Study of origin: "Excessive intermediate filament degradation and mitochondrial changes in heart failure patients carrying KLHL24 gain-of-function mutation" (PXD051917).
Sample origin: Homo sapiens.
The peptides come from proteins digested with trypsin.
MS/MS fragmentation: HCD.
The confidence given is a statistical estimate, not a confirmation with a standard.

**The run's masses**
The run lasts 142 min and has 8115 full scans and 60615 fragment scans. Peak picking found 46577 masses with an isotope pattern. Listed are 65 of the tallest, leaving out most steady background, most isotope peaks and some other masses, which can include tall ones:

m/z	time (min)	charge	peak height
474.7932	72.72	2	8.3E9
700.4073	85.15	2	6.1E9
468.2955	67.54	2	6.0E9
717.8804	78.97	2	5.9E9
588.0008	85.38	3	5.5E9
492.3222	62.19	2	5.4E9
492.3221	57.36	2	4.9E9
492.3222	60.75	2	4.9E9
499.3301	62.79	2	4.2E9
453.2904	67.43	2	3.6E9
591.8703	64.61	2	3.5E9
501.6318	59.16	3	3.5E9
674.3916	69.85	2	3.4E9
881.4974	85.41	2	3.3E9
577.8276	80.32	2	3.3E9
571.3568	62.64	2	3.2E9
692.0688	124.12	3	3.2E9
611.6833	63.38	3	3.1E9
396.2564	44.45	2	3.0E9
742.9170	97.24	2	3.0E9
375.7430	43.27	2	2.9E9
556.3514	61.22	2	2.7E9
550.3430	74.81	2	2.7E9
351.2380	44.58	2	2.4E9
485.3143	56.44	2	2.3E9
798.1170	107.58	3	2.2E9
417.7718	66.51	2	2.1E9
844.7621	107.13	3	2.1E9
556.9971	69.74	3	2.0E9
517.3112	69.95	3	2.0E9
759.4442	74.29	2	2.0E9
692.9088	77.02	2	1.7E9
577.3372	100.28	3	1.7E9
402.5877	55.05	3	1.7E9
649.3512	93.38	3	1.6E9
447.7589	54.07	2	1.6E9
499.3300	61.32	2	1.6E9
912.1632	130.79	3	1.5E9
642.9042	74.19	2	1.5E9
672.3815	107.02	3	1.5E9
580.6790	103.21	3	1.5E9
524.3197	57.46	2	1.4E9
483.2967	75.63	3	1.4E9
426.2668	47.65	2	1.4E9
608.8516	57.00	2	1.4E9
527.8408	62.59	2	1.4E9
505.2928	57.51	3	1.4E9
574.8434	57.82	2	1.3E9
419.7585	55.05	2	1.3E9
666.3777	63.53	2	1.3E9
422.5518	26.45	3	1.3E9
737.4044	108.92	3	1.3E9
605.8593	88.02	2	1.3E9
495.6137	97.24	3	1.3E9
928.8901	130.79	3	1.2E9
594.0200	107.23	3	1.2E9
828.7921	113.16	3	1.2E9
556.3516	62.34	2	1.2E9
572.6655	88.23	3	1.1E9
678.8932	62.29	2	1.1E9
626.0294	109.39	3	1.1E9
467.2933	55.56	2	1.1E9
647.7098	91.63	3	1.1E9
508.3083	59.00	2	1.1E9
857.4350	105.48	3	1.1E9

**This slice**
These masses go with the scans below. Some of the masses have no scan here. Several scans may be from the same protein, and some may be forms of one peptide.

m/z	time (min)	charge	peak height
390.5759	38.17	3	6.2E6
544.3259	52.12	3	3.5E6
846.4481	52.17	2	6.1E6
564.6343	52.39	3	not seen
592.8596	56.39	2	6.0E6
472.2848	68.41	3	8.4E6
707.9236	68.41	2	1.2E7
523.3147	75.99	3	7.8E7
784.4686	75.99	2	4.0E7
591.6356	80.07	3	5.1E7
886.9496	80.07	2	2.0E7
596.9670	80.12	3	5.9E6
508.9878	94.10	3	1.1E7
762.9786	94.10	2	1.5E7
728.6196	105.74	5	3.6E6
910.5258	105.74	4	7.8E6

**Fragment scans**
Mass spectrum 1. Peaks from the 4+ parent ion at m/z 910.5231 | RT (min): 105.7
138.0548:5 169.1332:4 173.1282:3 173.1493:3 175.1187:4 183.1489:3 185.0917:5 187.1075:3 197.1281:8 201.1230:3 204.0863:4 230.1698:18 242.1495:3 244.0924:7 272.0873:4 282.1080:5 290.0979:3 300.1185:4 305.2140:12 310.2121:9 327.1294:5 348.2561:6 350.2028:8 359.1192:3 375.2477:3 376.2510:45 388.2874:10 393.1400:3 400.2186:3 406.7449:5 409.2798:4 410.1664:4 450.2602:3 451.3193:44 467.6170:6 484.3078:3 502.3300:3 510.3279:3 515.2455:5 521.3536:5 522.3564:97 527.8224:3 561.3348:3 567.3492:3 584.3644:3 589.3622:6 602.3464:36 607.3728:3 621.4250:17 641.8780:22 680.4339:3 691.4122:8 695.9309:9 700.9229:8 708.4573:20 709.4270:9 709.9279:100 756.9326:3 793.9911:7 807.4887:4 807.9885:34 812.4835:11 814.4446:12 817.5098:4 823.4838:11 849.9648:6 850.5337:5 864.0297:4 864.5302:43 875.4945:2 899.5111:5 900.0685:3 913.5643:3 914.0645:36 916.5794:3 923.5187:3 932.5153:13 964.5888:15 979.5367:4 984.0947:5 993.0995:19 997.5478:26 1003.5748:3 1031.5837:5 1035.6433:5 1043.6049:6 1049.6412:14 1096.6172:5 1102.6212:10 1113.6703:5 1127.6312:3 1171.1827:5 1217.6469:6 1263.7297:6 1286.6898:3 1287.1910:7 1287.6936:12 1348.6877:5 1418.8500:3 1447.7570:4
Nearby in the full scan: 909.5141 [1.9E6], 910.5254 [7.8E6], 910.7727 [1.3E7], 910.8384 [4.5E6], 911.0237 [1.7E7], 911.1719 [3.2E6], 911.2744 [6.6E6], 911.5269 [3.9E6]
Candidate peptides:
- [TMTpro]-APEPISSK[TMTpro]PVIVTGLQDTTVSSDSVAK[TMTpro] (prob. 99%)
Protein: Titin (TTN, Q8WZ42)
Peak identities: y1 (451.3193) | y2 (522.3564) | y3 (621.4250) | y4 (708.4573) | y5 (823.4838) | y7 (997.5478) | y8 (1096.6172) | b1 (376.2510) | b3 (602.3464) | b5 (812.4835) | b6 (899.5111) | b8 (1418.8500) | b8^2 (709.9279) | b10^2 (807.9885) | b11^2 (864.5302) | b12^2 (914.0645) | b13^2 (964.5888) | b14^2 (993.0995) | b15^2 (1049.6412) | b16^2 (1113.6703) | b17^2 (1171.1827) | y7-18 (979.5367) | b8-18^2 (700.9229) | b14-18^2 (984.0947) | a1 (348.2561) | internal-PV-28 (169.1332) | internal-IS-28 (173.1282) | internal-VS (187.1075) | internal-PV (197.1281) | internal-IS (201.1230) | internal-LQ (242.1495) | internal-QD (244.0924) | internal-SSD-18 (272.0873) | internal-SSD (290.0979) | internal-PVI (310.2121) | internal-TGLQ (400.2186) | internal-PVIV (409.2798) | internal-PVIVT (510.3279) | internal-PVIVTG (567.3492) | internal-SSK[TMTpro]-18 (589.3622) | internal-SSK[TMTpro] (607.3728) | internal-PISSK[TMTpro] (817.5098) | whole tag (305.2140)
Likely also present: [TMTpro]-K[TMTpro]TESIDVMDAVGSNIVVSTR (3+), giving y1 (175.1187) | y5 (561.3348) | y8 (875.4945) | y9 (932.5153) | y10 (1031.5837) | y11 (1102.6212) | y12 (1217.6469) | y13 (1348.6877) | y14 (1447.7570)

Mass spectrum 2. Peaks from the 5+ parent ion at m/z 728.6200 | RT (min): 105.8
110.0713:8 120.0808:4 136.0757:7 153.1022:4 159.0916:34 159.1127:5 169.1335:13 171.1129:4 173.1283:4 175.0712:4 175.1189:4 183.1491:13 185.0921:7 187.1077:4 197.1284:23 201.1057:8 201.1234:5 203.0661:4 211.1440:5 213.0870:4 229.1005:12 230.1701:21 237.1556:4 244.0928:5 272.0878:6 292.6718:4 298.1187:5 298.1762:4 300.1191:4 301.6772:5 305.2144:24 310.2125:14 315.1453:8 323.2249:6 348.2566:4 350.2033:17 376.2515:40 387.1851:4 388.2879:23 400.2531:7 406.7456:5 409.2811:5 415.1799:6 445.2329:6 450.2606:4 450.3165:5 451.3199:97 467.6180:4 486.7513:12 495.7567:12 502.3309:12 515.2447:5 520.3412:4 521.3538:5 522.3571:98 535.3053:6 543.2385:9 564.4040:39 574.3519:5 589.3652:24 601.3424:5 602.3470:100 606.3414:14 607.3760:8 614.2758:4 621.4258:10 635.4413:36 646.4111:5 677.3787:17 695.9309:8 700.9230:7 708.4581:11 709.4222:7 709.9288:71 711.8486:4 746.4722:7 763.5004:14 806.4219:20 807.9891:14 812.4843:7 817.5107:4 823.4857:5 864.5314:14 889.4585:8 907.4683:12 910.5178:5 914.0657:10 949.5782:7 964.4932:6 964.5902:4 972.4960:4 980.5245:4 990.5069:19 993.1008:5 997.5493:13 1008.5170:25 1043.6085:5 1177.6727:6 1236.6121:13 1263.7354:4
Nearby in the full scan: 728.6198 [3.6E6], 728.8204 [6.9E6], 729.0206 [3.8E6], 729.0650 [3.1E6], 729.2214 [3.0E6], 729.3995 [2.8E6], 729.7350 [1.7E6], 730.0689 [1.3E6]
Same neutral mass as scan 1, in a different charge state and at about the same time. Recurring here: scan 1's b13^2, b14^2, y1, y2, y3, y4, y5 and y7.
Candidate peptides:
- [TMTpro]-APEPISSK[TMTpro]PVIVTGLQDTTVSSDSVAK[TMTpro] (prob. 99%)
Protein: Titin (TTN, Q8WZ42)
Peak identities: y1 (451.3199) | y2 (522.3571) | y3 (621.4258) | y4 (708.4581) | y5 (823.4857) | y6 (910.5178) | y7 (997.5493) | b1 (376.2515) | b3 (602.3470) | b5 (812.4843) | b8^2 (709.9288) | b10^2 (807.9891) | b11^2 (864.5314) | b12^2 (914.0657) | b13^2 (964.5902) | b14^2 (993.1008) | y7-17 (980.5245) | b8-18^2 (700.9230) | a1 (348.2566) | a3 (574.3519) | internal-VS-28 (159.1127) | internal-PV-28 (169.1335) | internal-GL (171.1129) | internal-IS-28 (173.1283) | internal-SS (175.0712) | internal-PI-28 (183.1491) | internal-VS (187.1077) | internal-PV (197.1284) | internal-IS (201.1234) | internal-SD (203.0661) | internal-PI (211.1440) | internal-QD (244.0928) | internal-PIS (298.1762) | internal-PVI (310.2125) | internal-PVIV (409.2811) | internal-SK[TMTpro]-18 (502.3309) | internal-SK[TMTpro] (520.3412) | internal-SSK[TMTpro]-18 (589.3652) | internal-SSK[TMTpro] (607.3760) | internal-PISSK[TMTpro] (817.5107) | whole tag (305.2144)
Likely also present: [TMTpro]-TEAAETTPMWQALK[TMTpro] (3+), giving b2 (535.3053) | y2 (564.4040) | b3 (606.3414) | y3 (635.4413) | b4 (677.3787) | y4 (763.5004) | b5 (806.4219) | b6 (907.4683) | y5 (949.5782) | b7 (1008.5170) | y7 (1177.6727) | b9 (1236.6121)

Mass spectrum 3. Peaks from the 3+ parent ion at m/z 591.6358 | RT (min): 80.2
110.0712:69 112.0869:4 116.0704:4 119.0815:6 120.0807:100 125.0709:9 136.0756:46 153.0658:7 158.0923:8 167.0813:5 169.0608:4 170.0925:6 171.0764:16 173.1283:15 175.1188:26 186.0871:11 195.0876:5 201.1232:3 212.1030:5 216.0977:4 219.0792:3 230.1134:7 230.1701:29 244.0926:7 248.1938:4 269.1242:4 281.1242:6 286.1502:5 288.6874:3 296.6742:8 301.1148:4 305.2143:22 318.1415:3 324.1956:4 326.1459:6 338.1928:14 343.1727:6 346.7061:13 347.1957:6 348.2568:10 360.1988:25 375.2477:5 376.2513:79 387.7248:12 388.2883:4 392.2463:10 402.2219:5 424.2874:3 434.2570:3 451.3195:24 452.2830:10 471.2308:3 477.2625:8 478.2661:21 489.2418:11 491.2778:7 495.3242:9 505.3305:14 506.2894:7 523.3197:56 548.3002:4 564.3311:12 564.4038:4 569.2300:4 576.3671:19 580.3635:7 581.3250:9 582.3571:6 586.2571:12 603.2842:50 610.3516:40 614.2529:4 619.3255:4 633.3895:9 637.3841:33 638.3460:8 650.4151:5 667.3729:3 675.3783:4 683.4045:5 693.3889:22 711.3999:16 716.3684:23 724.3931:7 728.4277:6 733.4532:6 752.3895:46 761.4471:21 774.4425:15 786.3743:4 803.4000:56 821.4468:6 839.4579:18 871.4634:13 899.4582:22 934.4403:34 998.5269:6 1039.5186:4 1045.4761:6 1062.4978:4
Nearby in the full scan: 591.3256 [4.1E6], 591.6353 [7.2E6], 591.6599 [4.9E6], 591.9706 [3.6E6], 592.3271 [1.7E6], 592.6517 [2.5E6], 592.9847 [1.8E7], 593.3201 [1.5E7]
Candidate peptides:
- [TMTpro]-AFSTQMSINEGQR (prob. 99%)
Protein: Titin (TTN, Q8WZ42)
Peak identities: y1 (175.1188) | y3 (360.1988) | y4 (489.2418) | y5 (603.2842) | y6 (716.3684) | y7 (803.4000) | y8 (934.4403) | y9 (1062.4978) | b1 (376.2513) | b2 (523.3197) | b3 (610.3516) | b4 (711.3999) | b5 (839.4579) | y1-17 (158.0923) | y2-17 (286.1502) | y3-17 (343.1727) | y4-18 (471.2308) | y5-17 (586.2571) | y7-17 (786.3743) | y9-17 (1045.4761) | b4-18 (693.3889) | b5-18 (821.4468) | b7-18 (1039.5186) | a1 (348.2568) | a2 (495.3242) | a3 (582.3571) | a4 (683.4045) | internal-SI-28 (173.1283) | internal-GQ (186.0871) | internal-SI (201.1232) | internal-TQ-18 (212.1030) | internal-NE-28 (216.0977) | internal-MS (219.0792) | internal-TQ (230.1134) | internal-NE (244.0926) | internal-NEG (301.1148) | immonium R-17 (112.0869) | immonium F (120.0807) | whole tag (305.2143)
Likely also present: [TMTpro]-FEGNFVHGEK[TMTpro] (3+), giving y1 (451.3195) | y2 (580.3635) | b2 (581.3250) | y3 (637.3841) | b3 (638.3460) | b4 (752.3895) | y4 (774.4425) | b5 (899.4582) | b6 (998.5269)

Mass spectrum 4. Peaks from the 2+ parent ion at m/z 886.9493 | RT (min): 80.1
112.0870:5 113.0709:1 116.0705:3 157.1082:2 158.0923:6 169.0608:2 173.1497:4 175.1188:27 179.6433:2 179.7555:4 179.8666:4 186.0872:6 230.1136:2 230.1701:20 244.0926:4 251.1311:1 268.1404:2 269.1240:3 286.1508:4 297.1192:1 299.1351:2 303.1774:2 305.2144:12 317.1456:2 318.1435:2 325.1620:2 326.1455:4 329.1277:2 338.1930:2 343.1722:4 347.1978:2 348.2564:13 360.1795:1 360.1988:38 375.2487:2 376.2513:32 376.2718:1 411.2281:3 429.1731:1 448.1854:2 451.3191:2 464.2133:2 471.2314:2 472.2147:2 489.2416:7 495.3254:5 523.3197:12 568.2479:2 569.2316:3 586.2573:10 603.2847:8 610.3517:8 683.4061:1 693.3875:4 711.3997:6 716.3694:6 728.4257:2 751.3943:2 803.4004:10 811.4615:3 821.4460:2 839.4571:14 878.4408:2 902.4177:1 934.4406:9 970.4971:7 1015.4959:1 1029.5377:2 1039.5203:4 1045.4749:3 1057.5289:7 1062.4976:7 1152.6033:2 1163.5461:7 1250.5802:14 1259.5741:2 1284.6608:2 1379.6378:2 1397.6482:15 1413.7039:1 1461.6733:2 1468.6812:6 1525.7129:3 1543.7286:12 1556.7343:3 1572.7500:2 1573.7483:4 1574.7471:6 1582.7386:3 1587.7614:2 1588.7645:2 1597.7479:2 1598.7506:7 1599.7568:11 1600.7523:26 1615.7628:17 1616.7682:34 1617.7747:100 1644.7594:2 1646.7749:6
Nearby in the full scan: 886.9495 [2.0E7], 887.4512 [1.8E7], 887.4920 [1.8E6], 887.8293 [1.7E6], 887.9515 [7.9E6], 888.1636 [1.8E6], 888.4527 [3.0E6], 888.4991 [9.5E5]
Same neutral mass as scan 3, in a different charge state and at about the same time. The peaks in common include scan 3's y1, y3, y4, y5, y6, y7, y8 and y9.
Candidate peptides:
- [TMTpro]-AFSTQMSINEGQR (prob. 99%)
Protein: Titin (TTN, Q8WZ42)
Peak identities: y1 (175.1188) | y2 (303.1774) | y3 (360.1988) | y4 (489.2416) | y5 (603.2847) | y6 (716.3694) | y7 (803.4004) | y8 (934.4406) | y9 (1062.4976) | y10 (1163.5461) | y11 (1250.5802) | y12 (1397.6482) | b1 (376.2513) | b2 (523.3197) | b3 (610.3517) | b4 (711.3997) | b5 (839.4571) | b6 (970.4971) | b7 (1057.5289) | b9 (1284.6608) | b10 (1413.7039) | y1-18 (157.1082) | y1-17 (158.0923) | y2-17 (286.1508) | y3-17 (343.1722) | y4-18 (471.2314) | y4-17 (472.2147) | y5-17 (586.2573) | y9-17 (1045.4749) | y12-18 (1379.6378) | b4-18 (693.3875) | b5-18 (821.4460) | b7-18 (1039.5203) | b8-18 (1152.6033) | a1 (348.2564) | a2 (495.3254) | a4 (683.4061) | a5 (811.4615) | a7 (1029.5377) | precursor-17^2 (878.4408) | internal-GQ (186.0872) | internal-TQ (230.1136) | internal-NE (244.0926) | internal-STQ-18 (299.1351) | internal-STQ (317.1456) | internal-NEGQ (429.1731) | internal-STQM (448.1854) | internal-FSTQ (464.2133) | immonium R-17 (112.0870) | whole tag (305.2144)

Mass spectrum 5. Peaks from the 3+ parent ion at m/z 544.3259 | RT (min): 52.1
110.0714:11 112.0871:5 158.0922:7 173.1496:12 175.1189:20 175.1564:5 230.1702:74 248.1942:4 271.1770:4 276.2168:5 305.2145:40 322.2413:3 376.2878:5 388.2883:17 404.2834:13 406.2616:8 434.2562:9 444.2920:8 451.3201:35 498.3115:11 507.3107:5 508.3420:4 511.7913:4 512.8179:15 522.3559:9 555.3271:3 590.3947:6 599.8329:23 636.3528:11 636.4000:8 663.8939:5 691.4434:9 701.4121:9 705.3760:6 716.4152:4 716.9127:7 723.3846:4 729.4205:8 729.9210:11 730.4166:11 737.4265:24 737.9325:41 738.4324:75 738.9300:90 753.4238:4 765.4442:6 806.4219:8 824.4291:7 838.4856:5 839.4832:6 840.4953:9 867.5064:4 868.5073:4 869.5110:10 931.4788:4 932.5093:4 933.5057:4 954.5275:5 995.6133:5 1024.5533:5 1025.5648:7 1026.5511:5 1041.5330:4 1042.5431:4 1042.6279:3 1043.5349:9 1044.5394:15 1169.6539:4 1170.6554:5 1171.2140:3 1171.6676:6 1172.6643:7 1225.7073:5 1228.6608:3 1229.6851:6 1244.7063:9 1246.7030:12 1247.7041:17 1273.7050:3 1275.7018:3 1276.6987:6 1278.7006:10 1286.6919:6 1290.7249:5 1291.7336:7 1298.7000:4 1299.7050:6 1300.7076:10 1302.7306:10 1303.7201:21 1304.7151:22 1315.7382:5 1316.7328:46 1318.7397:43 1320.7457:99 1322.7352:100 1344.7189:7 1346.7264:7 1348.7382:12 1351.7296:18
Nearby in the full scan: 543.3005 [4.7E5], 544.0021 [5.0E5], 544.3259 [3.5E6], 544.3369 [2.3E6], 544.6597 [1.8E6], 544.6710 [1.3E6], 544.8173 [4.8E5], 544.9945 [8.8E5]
Candidate peptides:
- [TMTpro]-TTESTVTRK[TMTpro] (prob. 90%)
Protein: Titin (TTN, Q8WZ42)
Peak identities: y1 (451.3201) | y6 (995.6133) | y6^2 (498.3115) | y8 (1225.7073) | b1 (406.2616) | b2 (507.3107) | b3 (636.3528) | b4 (723.3846) | b5 (824.4291) | b7 (1024.5533) | y2-17 (590.3947) | y3-17 (691.4434) | b4-18 (705.3760) | b5-18 (806.4219) | immonium R-17 (112.0871) | whole tag (305.2145)

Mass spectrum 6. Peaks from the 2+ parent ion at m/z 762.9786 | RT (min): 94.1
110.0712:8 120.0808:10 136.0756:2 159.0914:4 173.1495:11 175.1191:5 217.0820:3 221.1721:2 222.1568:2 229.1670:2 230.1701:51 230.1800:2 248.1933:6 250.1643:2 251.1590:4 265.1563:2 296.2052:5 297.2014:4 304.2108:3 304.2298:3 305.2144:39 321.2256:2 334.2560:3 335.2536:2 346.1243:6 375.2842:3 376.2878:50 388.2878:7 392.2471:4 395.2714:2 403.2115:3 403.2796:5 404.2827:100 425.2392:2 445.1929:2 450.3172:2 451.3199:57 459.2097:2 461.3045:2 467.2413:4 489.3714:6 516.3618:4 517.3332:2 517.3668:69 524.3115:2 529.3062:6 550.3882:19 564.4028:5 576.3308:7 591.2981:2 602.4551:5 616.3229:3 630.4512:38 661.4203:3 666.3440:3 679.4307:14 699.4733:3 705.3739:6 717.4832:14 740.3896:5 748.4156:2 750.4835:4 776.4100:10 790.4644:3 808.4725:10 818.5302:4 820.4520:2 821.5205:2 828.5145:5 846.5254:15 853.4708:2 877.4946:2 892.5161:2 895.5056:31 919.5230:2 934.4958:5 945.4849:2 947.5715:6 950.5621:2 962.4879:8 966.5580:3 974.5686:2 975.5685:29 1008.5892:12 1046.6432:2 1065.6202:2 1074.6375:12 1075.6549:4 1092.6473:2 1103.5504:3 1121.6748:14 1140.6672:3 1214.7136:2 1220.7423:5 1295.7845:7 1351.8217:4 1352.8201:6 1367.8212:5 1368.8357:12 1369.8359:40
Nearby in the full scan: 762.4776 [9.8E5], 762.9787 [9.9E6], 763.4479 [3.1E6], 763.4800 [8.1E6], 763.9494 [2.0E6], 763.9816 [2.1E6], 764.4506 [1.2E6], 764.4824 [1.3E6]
Candidate peptides:
- [TMTpro]-VLISEEVK[TMTpro] (prob. 99%)
Protein: Titin (TTN, Q8WZ42)
Peak identities: y1 (451.3199) | y2 (550.3882) | y3 (679.4307) | y4 (808.4725) | y5 (895.5056) | y6 (1008.5892) | y7 (1121.6748) | b1 (404.2827) | b2 (517.3668) | b3 (630.4512) | b4 (717.4832) | b5 (846.5254) | b6 (975.5685) | b7 (1074.6375) | y3-18 (661.4203) | y4-18 (790.4644) | y5-18 (877.4946) | b4-18 (699.4733) | b5-18 (828.5145) | a1 (376.2878) | a2 (489.3714) | a3 (602.4551) | a5 (818.5302) | a6 (947.5715) | a7 (1046.6432) | internal-SE (217.0820) | internal-SEE (346.1243) | internal-SEEV (445.1929) | internal-ISEE (459.2097) | whole tag (305.2144)
Likely also present: [TMTpro]-VGDEAWIK[TMTpro] (2+), giving b2 (461.3045) | y2 (564.4028) | b3 (576.3308) | b4 (705.3739) | y3 (750.4835) | b5 (776.4100) | y4 (821.5205) | y5 (950.5621) | b6 (962.4879)

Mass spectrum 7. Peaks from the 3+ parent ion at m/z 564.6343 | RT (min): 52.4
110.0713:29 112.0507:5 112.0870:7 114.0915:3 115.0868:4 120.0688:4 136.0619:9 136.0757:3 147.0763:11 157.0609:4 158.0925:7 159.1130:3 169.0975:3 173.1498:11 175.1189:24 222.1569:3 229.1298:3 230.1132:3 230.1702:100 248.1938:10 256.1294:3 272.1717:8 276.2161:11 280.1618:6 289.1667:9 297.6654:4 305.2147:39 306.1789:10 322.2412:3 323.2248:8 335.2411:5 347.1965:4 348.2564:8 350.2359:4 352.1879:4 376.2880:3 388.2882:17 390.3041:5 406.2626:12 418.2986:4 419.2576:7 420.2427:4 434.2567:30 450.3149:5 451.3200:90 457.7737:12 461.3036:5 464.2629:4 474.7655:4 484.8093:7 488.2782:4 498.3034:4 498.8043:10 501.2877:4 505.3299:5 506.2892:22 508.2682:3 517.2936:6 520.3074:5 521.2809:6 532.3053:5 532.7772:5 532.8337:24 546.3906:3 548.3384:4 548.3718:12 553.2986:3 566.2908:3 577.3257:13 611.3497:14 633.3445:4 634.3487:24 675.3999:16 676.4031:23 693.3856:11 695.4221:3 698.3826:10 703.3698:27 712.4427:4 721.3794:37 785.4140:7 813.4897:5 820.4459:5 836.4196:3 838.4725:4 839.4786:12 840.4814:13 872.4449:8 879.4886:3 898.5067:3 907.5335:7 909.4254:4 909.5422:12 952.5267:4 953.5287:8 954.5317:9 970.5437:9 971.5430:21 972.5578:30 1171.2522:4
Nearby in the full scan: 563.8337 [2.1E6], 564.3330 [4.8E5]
Candidate peptides:
- [TMTpro]-NSAGSVSSSC[Carbamidomethyl]K[TMTpro] (prob. 99%)
Protein: Titin (TTN, Q8WZ42)
Peak identities: y1 (451.3200) | y2 (611.3497) | y2^2 (306.1789) | y3 (698.3826) | y4 (785.4140) | y5 (872.4449) | b1 (419.2576) | b2 (506.2892) | b3 (577.3257) | b4 (634.3487) | b5 (721.3794) | b6 (820.4459) | y2-17^2 (297.6654) | b2-18 (488.2782) | b5-18 (703.3698) | a5 (693.3856) | whole tag (305.2147)

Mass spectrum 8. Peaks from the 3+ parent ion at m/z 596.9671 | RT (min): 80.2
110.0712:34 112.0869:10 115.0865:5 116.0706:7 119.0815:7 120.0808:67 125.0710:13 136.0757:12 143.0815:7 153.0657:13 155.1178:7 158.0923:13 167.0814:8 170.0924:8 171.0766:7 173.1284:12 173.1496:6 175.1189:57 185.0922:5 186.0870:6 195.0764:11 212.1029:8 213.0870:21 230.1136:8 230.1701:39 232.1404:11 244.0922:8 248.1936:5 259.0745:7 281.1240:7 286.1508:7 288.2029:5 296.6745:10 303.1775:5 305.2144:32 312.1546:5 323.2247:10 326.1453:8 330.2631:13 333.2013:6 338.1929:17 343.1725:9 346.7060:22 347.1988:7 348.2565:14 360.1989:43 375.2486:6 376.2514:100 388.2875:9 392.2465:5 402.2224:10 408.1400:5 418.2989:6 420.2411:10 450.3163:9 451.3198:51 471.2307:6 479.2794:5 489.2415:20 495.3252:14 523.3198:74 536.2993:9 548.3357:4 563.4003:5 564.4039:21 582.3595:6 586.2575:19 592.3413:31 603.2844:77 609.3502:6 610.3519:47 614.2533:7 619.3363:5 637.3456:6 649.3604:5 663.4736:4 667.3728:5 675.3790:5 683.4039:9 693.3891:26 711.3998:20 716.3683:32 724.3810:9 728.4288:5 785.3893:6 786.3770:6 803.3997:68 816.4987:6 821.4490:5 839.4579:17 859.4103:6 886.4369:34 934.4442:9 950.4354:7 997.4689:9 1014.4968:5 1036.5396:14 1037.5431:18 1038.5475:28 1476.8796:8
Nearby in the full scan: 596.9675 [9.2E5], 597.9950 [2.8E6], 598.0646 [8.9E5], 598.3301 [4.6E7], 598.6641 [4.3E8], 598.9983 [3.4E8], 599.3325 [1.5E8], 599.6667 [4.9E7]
Compared with scan 3, this peptide measures about 15.99 Da heavier. Shared peaks include that scan's b4, b5, y1, y3, y4, y5, y6 and y7. Shifted by that mass: that scan's y8 to 950.4354.
Candidate peptides:
- [TMTpro]-AFSTQM[Oxidation]SINEGQR (prob. 99%)
Protein: Titin (TTN, Q8WZ42)
Peak identities: y1 (175.1189) | y2 (303.1775) | y3 (360.1989) | y4 (489.2415) | y5 (603.2844) | y6 (716.3683) | y7 (803.3997) | y8 (950.4354) | b1 (376.2514) | b2 (523.3198) | b3 (610.3519) | b4 (711.3998) | b5 (839.4579) | y1-17 (158.0923) | y2-17 (286.1508) | y3-17 (343.1725) | y4-18 (471.2307) | y5-17 (586.2575) | y7-18 (785.3893) | y7-17 (786.3770) | y8-64 (886.4369) | y9-64 (1014.4968) | b3-18 (592.3413) | b4-18 (693.3891) | b5-18 (821.4490) | a1 (348.2565) | a2 (495.3252) | a3 (582.3595) | a4 (683.4039) | internal-GQ (186.0870) | internal-TQ-18 (212.1029) | internal-TQ (230.1136) | internal-NE (244.0922) | immonium R-17 (112.0869) | immonium F (120.0808) | whole tag (305.2144)

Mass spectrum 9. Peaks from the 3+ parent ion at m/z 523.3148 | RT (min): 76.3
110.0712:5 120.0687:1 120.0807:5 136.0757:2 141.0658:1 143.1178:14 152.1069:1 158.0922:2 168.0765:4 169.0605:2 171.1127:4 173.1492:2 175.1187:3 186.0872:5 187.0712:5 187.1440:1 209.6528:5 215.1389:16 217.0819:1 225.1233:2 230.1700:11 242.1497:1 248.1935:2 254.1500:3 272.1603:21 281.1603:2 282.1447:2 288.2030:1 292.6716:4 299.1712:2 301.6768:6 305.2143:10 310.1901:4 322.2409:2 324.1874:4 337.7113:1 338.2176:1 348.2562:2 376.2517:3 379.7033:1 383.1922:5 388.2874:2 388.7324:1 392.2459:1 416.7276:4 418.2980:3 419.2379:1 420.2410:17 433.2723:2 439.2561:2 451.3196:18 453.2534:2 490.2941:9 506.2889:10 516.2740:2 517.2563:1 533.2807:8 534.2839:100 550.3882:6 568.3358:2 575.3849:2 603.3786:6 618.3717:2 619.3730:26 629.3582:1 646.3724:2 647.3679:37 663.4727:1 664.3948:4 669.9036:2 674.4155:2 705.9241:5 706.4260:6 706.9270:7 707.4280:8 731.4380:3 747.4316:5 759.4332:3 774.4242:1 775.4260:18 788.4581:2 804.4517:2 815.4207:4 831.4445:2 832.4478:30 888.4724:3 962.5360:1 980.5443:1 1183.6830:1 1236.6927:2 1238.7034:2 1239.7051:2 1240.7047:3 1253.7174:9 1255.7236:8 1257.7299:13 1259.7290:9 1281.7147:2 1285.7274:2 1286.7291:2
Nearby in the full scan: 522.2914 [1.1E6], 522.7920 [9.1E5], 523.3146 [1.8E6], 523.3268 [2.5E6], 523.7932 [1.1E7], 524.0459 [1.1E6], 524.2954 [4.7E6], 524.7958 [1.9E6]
Candidate peptides:
- [TMTpro]-ANIAGATDVK[TMTpro] (prob. 90%)
Protein: Titin (TTN, Q8WZ42)
Peak identities: y1 (451.3196) | y2 (550.3882) | b1 (376.2517) | b2 (490.2941) | b3 (603.3786) | b4 (674.4155) | b5 (731.4380) | a1 (348.2562) | a3 (575.3849) | whole tag (305.2143)

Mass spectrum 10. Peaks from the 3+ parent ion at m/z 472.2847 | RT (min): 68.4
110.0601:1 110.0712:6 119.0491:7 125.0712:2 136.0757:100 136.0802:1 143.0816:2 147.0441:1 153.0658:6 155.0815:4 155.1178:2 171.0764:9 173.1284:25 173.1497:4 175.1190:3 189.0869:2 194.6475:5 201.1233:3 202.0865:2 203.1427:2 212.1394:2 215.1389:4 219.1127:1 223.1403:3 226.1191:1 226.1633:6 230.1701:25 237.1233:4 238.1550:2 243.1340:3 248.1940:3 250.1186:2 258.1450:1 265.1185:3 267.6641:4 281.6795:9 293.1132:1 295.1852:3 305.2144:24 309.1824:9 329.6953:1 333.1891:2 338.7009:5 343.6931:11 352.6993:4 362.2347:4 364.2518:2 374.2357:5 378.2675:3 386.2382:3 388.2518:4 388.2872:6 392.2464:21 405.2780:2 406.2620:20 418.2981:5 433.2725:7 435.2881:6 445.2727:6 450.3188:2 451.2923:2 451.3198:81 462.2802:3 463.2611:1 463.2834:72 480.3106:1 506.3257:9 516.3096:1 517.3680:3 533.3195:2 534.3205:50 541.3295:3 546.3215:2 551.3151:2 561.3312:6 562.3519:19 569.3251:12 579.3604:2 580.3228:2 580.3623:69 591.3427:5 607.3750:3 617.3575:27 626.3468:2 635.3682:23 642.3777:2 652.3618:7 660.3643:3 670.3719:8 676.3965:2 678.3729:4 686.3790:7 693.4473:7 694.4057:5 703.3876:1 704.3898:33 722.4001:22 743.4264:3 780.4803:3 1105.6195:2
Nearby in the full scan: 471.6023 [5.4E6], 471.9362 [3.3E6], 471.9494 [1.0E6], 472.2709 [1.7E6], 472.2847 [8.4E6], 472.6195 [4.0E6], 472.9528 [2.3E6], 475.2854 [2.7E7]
Candidate peptides:
- [TMTpro]-SAATSLEK[TMTpro] (prob. 99%)
Protein: Titin (TTN, Q8WZ42)
Peak identities: y1 (451.3198) | y1^2 (226.1633) | y2 (580.3623) | y3 (693.4473) | y4 (780.4803) | b1 (392.2464) | b2 (463.2834) | b3 (534.3205) | b4 (635.3682) | b5 (722.4001) | y2-18 (562.3519) | y2-18^2 (281.6795) | b2-18 (445.2727) | b3-18 (516.3096) | b4-18 (617.3575) | b5-18 (704.3898) | a1 (364.2518) | a2 (435.2881) | a3 (506.3257) | a4 (607.3750) | a5 (694.4057) | internal-AA (143.0816) | internal-TS-18 (171.0764) | internal-SL-28 (173.1284) | internal-TS (189.0869) | internal-SL (201.1233) | internal-LE-28 (215.1389) | internal-LE (243.1340) | whole tag (305.2144)

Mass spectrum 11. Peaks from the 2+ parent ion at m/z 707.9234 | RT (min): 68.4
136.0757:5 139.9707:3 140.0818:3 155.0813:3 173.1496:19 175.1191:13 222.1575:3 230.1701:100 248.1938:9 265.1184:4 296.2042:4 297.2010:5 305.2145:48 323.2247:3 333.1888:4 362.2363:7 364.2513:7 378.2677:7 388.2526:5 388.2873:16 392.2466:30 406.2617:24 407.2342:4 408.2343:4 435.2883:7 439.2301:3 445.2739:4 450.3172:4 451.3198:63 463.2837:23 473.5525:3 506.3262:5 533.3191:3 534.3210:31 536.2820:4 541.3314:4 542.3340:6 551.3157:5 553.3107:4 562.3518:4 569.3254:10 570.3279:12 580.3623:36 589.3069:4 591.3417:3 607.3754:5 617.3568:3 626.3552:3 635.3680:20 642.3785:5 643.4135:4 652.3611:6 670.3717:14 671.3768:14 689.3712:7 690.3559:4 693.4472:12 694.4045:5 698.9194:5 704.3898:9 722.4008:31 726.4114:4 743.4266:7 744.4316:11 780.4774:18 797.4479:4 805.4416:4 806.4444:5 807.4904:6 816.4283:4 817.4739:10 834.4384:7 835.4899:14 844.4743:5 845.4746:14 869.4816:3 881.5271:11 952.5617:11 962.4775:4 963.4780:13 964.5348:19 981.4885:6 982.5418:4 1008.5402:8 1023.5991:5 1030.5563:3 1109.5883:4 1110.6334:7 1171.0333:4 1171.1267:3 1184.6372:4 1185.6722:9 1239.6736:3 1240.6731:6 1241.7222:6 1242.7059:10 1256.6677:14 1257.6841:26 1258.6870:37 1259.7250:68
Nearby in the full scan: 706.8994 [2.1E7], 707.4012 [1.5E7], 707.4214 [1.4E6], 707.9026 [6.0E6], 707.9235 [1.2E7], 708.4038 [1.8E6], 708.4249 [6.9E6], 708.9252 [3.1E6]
The same neutral mass as scan 10, in a different charge state and at about the same time. Shared peaks include that scan's b2, b3, b4, b5, y1, y2, y3 and y4.
Candidate peptides:
- [TMTpro]-SAATSLEK[TMTpro] (prob. 99%)
Protein: Titin (TTN, Q8WZ42)
Peak identities: y1 (451.3198) | y2 (580.3623) | y3 (693.4472) | y4 (780.4774) | y5 (881.5271) | y6 (952.5617) | y7 (1023.5991) | b1 (392.2466) | b2 (463.2837) | b3 (534.3210) | b4 (635.3680) | b5 (722.4008) | b6 (835.4899) | b7 (964.5348) | y2-18 (562.3518) | b2-18 (445.2739) | b4-18 (617.3568) | b5-18 (704.3898) | b6-18 (817.4739) | a1 (364.2513) | a2 (435.2883) | a3 (506.3262) | a4 (607.3754) | a5 (694.4045) | a6 (807.4904) | precursor-18^2 (698.9194) | whole tag (305.2145)

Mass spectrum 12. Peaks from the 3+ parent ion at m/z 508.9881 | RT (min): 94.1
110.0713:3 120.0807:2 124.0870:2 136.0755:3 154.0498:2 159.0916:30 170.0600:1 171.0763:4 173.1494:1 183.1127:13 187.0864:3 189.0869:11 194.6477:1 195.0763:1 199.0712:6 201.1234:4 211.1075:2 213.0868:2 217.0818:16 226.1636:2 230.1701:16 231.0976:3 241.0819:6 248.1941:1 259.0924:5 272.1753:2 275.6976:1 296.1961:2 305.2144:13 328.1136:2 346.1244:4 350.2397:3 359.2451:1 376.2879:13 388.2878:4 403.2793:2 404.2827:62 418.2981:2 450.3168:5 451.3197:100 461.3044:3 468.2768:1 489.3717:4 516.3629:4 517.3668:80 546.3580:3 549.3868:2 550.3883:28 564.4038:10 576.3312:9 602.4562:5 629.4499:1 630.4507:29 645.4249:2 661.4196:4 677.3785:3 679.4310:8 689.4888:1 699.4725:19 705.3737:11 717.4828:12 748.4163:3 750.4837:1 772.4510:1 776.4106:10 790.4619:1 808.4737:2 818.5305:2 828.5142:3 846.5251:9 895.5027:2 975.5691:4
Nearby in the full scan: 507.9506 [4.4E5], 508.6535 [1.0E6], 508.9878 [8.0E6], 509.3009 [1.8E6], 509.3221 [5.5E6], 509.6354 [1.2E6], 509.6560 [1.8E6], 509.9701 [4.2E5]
The same neutral mass as scan 6, in a different charge state and at about the same time. Shared peaks include that scan's b4, b5, b6, y1, y2, y3, y4 and y5.
Candidate peptides:
- [TMTpro]-VLISEEVK[TMTpro] (prob. 99%)
Protein: Titin (TTN, Q8WZ42)
Peak identities: y1 (451.3197) | y1^2 (226.1636) | y2 (550.3883) | y2^2 (275.6976) | y3 (679.4310) | y4 (808.4737) | y5 (895.5027) | b1 (404.2827) | b2 (517.3668) | b3 (630.4507) | b4 (717.4828) | b5 (846.5251) | b6 (975.5691) | y3-18 (661.4196) | y4-18 (790.4619) | b4-18 (699.4725) | b5-18 (828.5142) | a1 (376.2879) | a2 (489.3717) | a3 (602.4562) | a4 (689.4888) | a5 (818.5305) | internal-IS-18 (183.1127) | internal-SE-28 (189.0869) | internal-SE-18 (199.0712) | internal-IS (201.1234) | internal-SE (217.0818) | internal-EE-28 (231.0976) | internal-EE-18 (241.0819) | internal-EE (259.0924) | internal-SEE-18 (328.1136) | internal-SEE (346.1244) | whole tag (305.2144)

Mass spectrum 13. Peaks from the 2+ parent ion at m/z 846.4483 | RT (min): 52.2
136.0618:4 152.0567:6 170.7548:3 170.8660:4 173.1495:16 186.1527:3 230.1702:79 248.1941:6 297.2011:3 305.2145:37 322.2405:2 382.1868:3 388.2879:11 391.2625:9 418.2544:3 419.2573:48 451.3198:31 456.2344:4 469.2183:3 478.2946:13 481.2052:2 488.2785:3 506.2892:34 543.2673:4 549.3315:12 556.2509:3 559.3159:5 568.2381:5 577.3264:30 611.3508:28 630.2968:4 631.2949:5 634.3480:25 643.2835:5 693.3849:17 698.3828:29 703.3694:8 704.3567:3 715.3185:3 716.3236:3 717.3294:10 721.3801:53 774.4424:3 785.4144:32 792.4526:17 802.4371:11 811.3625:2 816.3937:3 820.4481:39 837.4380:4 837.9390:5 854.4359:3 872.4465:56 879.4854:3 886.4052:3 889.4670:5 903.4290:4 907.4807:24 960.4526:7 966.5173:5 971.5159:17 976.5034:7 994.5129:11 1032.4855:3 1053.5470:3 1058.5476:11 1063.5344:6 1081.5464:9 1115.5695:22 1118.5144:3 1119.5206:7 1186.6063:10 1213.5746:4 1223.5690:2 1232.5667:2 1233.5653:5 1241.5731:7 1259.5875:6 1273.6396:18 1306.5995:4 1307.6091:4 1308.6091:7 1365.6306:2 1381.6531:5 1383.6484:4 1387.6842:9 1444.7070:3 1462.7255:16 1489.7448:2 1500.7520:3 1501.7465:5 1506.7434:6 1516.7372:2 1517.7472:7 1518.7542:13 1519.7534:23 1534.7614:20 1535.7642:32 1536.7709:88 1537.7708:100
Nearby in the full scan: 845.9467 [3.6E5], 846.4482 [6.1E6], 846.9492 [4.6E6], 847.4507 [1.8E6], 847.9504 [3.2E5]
Same neutral mass as scan 7, at another charge and at about the same time. Shared peaks include that scan's b4, b5, b6, y1, y2, y3, y4 and y5.
Candidate peptides:
- [TMTpro]-NSAGSVSSSC[Carbamidomethyl]K[TMTpro] (prob. 99%)
Protein: Titin (TTN, Q8WZ42)
Peak identities: y1 (451.3198) | y2 (611.3508) | y3 (698.3828) | y4 (785.4144) | y5 (872.4465) | y6 (971.5159) | y7 (1058.5476) | y8 (1115.5695) | y9 (1186.6063) | y10 (1273.6396) | b1 (419.2573) | b2 (506.2892) | b3 (577.3264) | b4 (634.3480) | b5 (721.3801) | b6 (820.4481) | b7 (907.4807) | b8 (994.5129) | b9 (1081.5464) | b10 (1241.5731) | y5-18 (854.4359) | b2-18 (488.2785) | b3-18 (559.3159) | b5-18 (703.3694) | b5-17 (704.3567) | b6-18 (802.4371) | b7-18 (889.4670) | b8-18 (976.5034) | b9-18 (1063.5344) | b10-18 (1223.5690) | a1 (391.2625) | a2 (478.2946) | a3 (549.3315) | a5 (693.3849) | a6 (792.4526) | a7 (879.4854) | a8 (966.5173) | a9 (1053.5470) | a10 (1213.5746) | precursor-18^2 (837.4380) | precursor-17^2 (837.9390) | whole tag (305.2145)

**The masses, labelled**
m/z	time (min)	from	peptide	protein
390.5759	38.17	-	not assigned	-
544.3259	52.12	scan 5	[TMTpro]-TTESTVTRK[TMTpro]	TTN
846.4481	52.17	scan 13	[TMTpro]-NSAGSVSSSC[Carbamidomethyl]K[TMTpro]	TTN
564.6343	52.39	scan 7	[TMTpro]-NSAGSVSSSC[Carbamidomethyl]K[TMTpro]	TTN
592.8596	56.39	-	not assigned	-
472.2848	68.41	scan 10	[TMTpro]-SAATSLEK[TMTpro]	TTN
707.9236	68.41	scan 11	[TMTpro]-SAATSLEK[TMTpro]	TTN
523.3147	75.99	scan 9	[TMTpro]-ANIAGATDVK[TMTpro]	TTN
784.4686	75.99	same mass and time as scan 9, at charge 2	[TMTpro]-ANIAGATDVK[TMTpro]	TTN
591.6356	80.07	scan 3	[TMTpro]-AFSTQMSINEGQR	TTN
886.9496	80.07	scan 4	[TMTpro]-AFSTQMSINEGQR	TTN
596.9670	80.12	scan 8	[TMTpro]-AFSTQM[Oxidation]SINEGQR	TTN
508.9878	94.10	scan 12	[TMTpro]-VLISEEVK[TMTpro]	TTN
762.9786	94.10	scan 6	[TMTpro]-VLISEEVK[TMTpro]	TTN
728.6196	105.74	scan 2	[TMTpro]-APEPISSK[TMTpro]PVIVTGLQDTTVSSDSVAK[TMTpro]	TTN
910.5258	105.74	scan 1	[TMTpro]-APEPISSK[TMTpro]PVIVTGLQDTTVSSDSVAK[TMTpro]	TTN

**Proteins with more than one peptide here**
- Scans 1, 2, 3, 4, 5, 6, 7, 8, 9, 10, 11, 12 and 13: 7 peptides of Titin (TTN, Q8WZ42). These scans cover residues 33758-33766, 33771-33797, 33855-33865, 33929-33936, 33938-33945, 33970-33982 and 33987-33996 of its 34350 residues.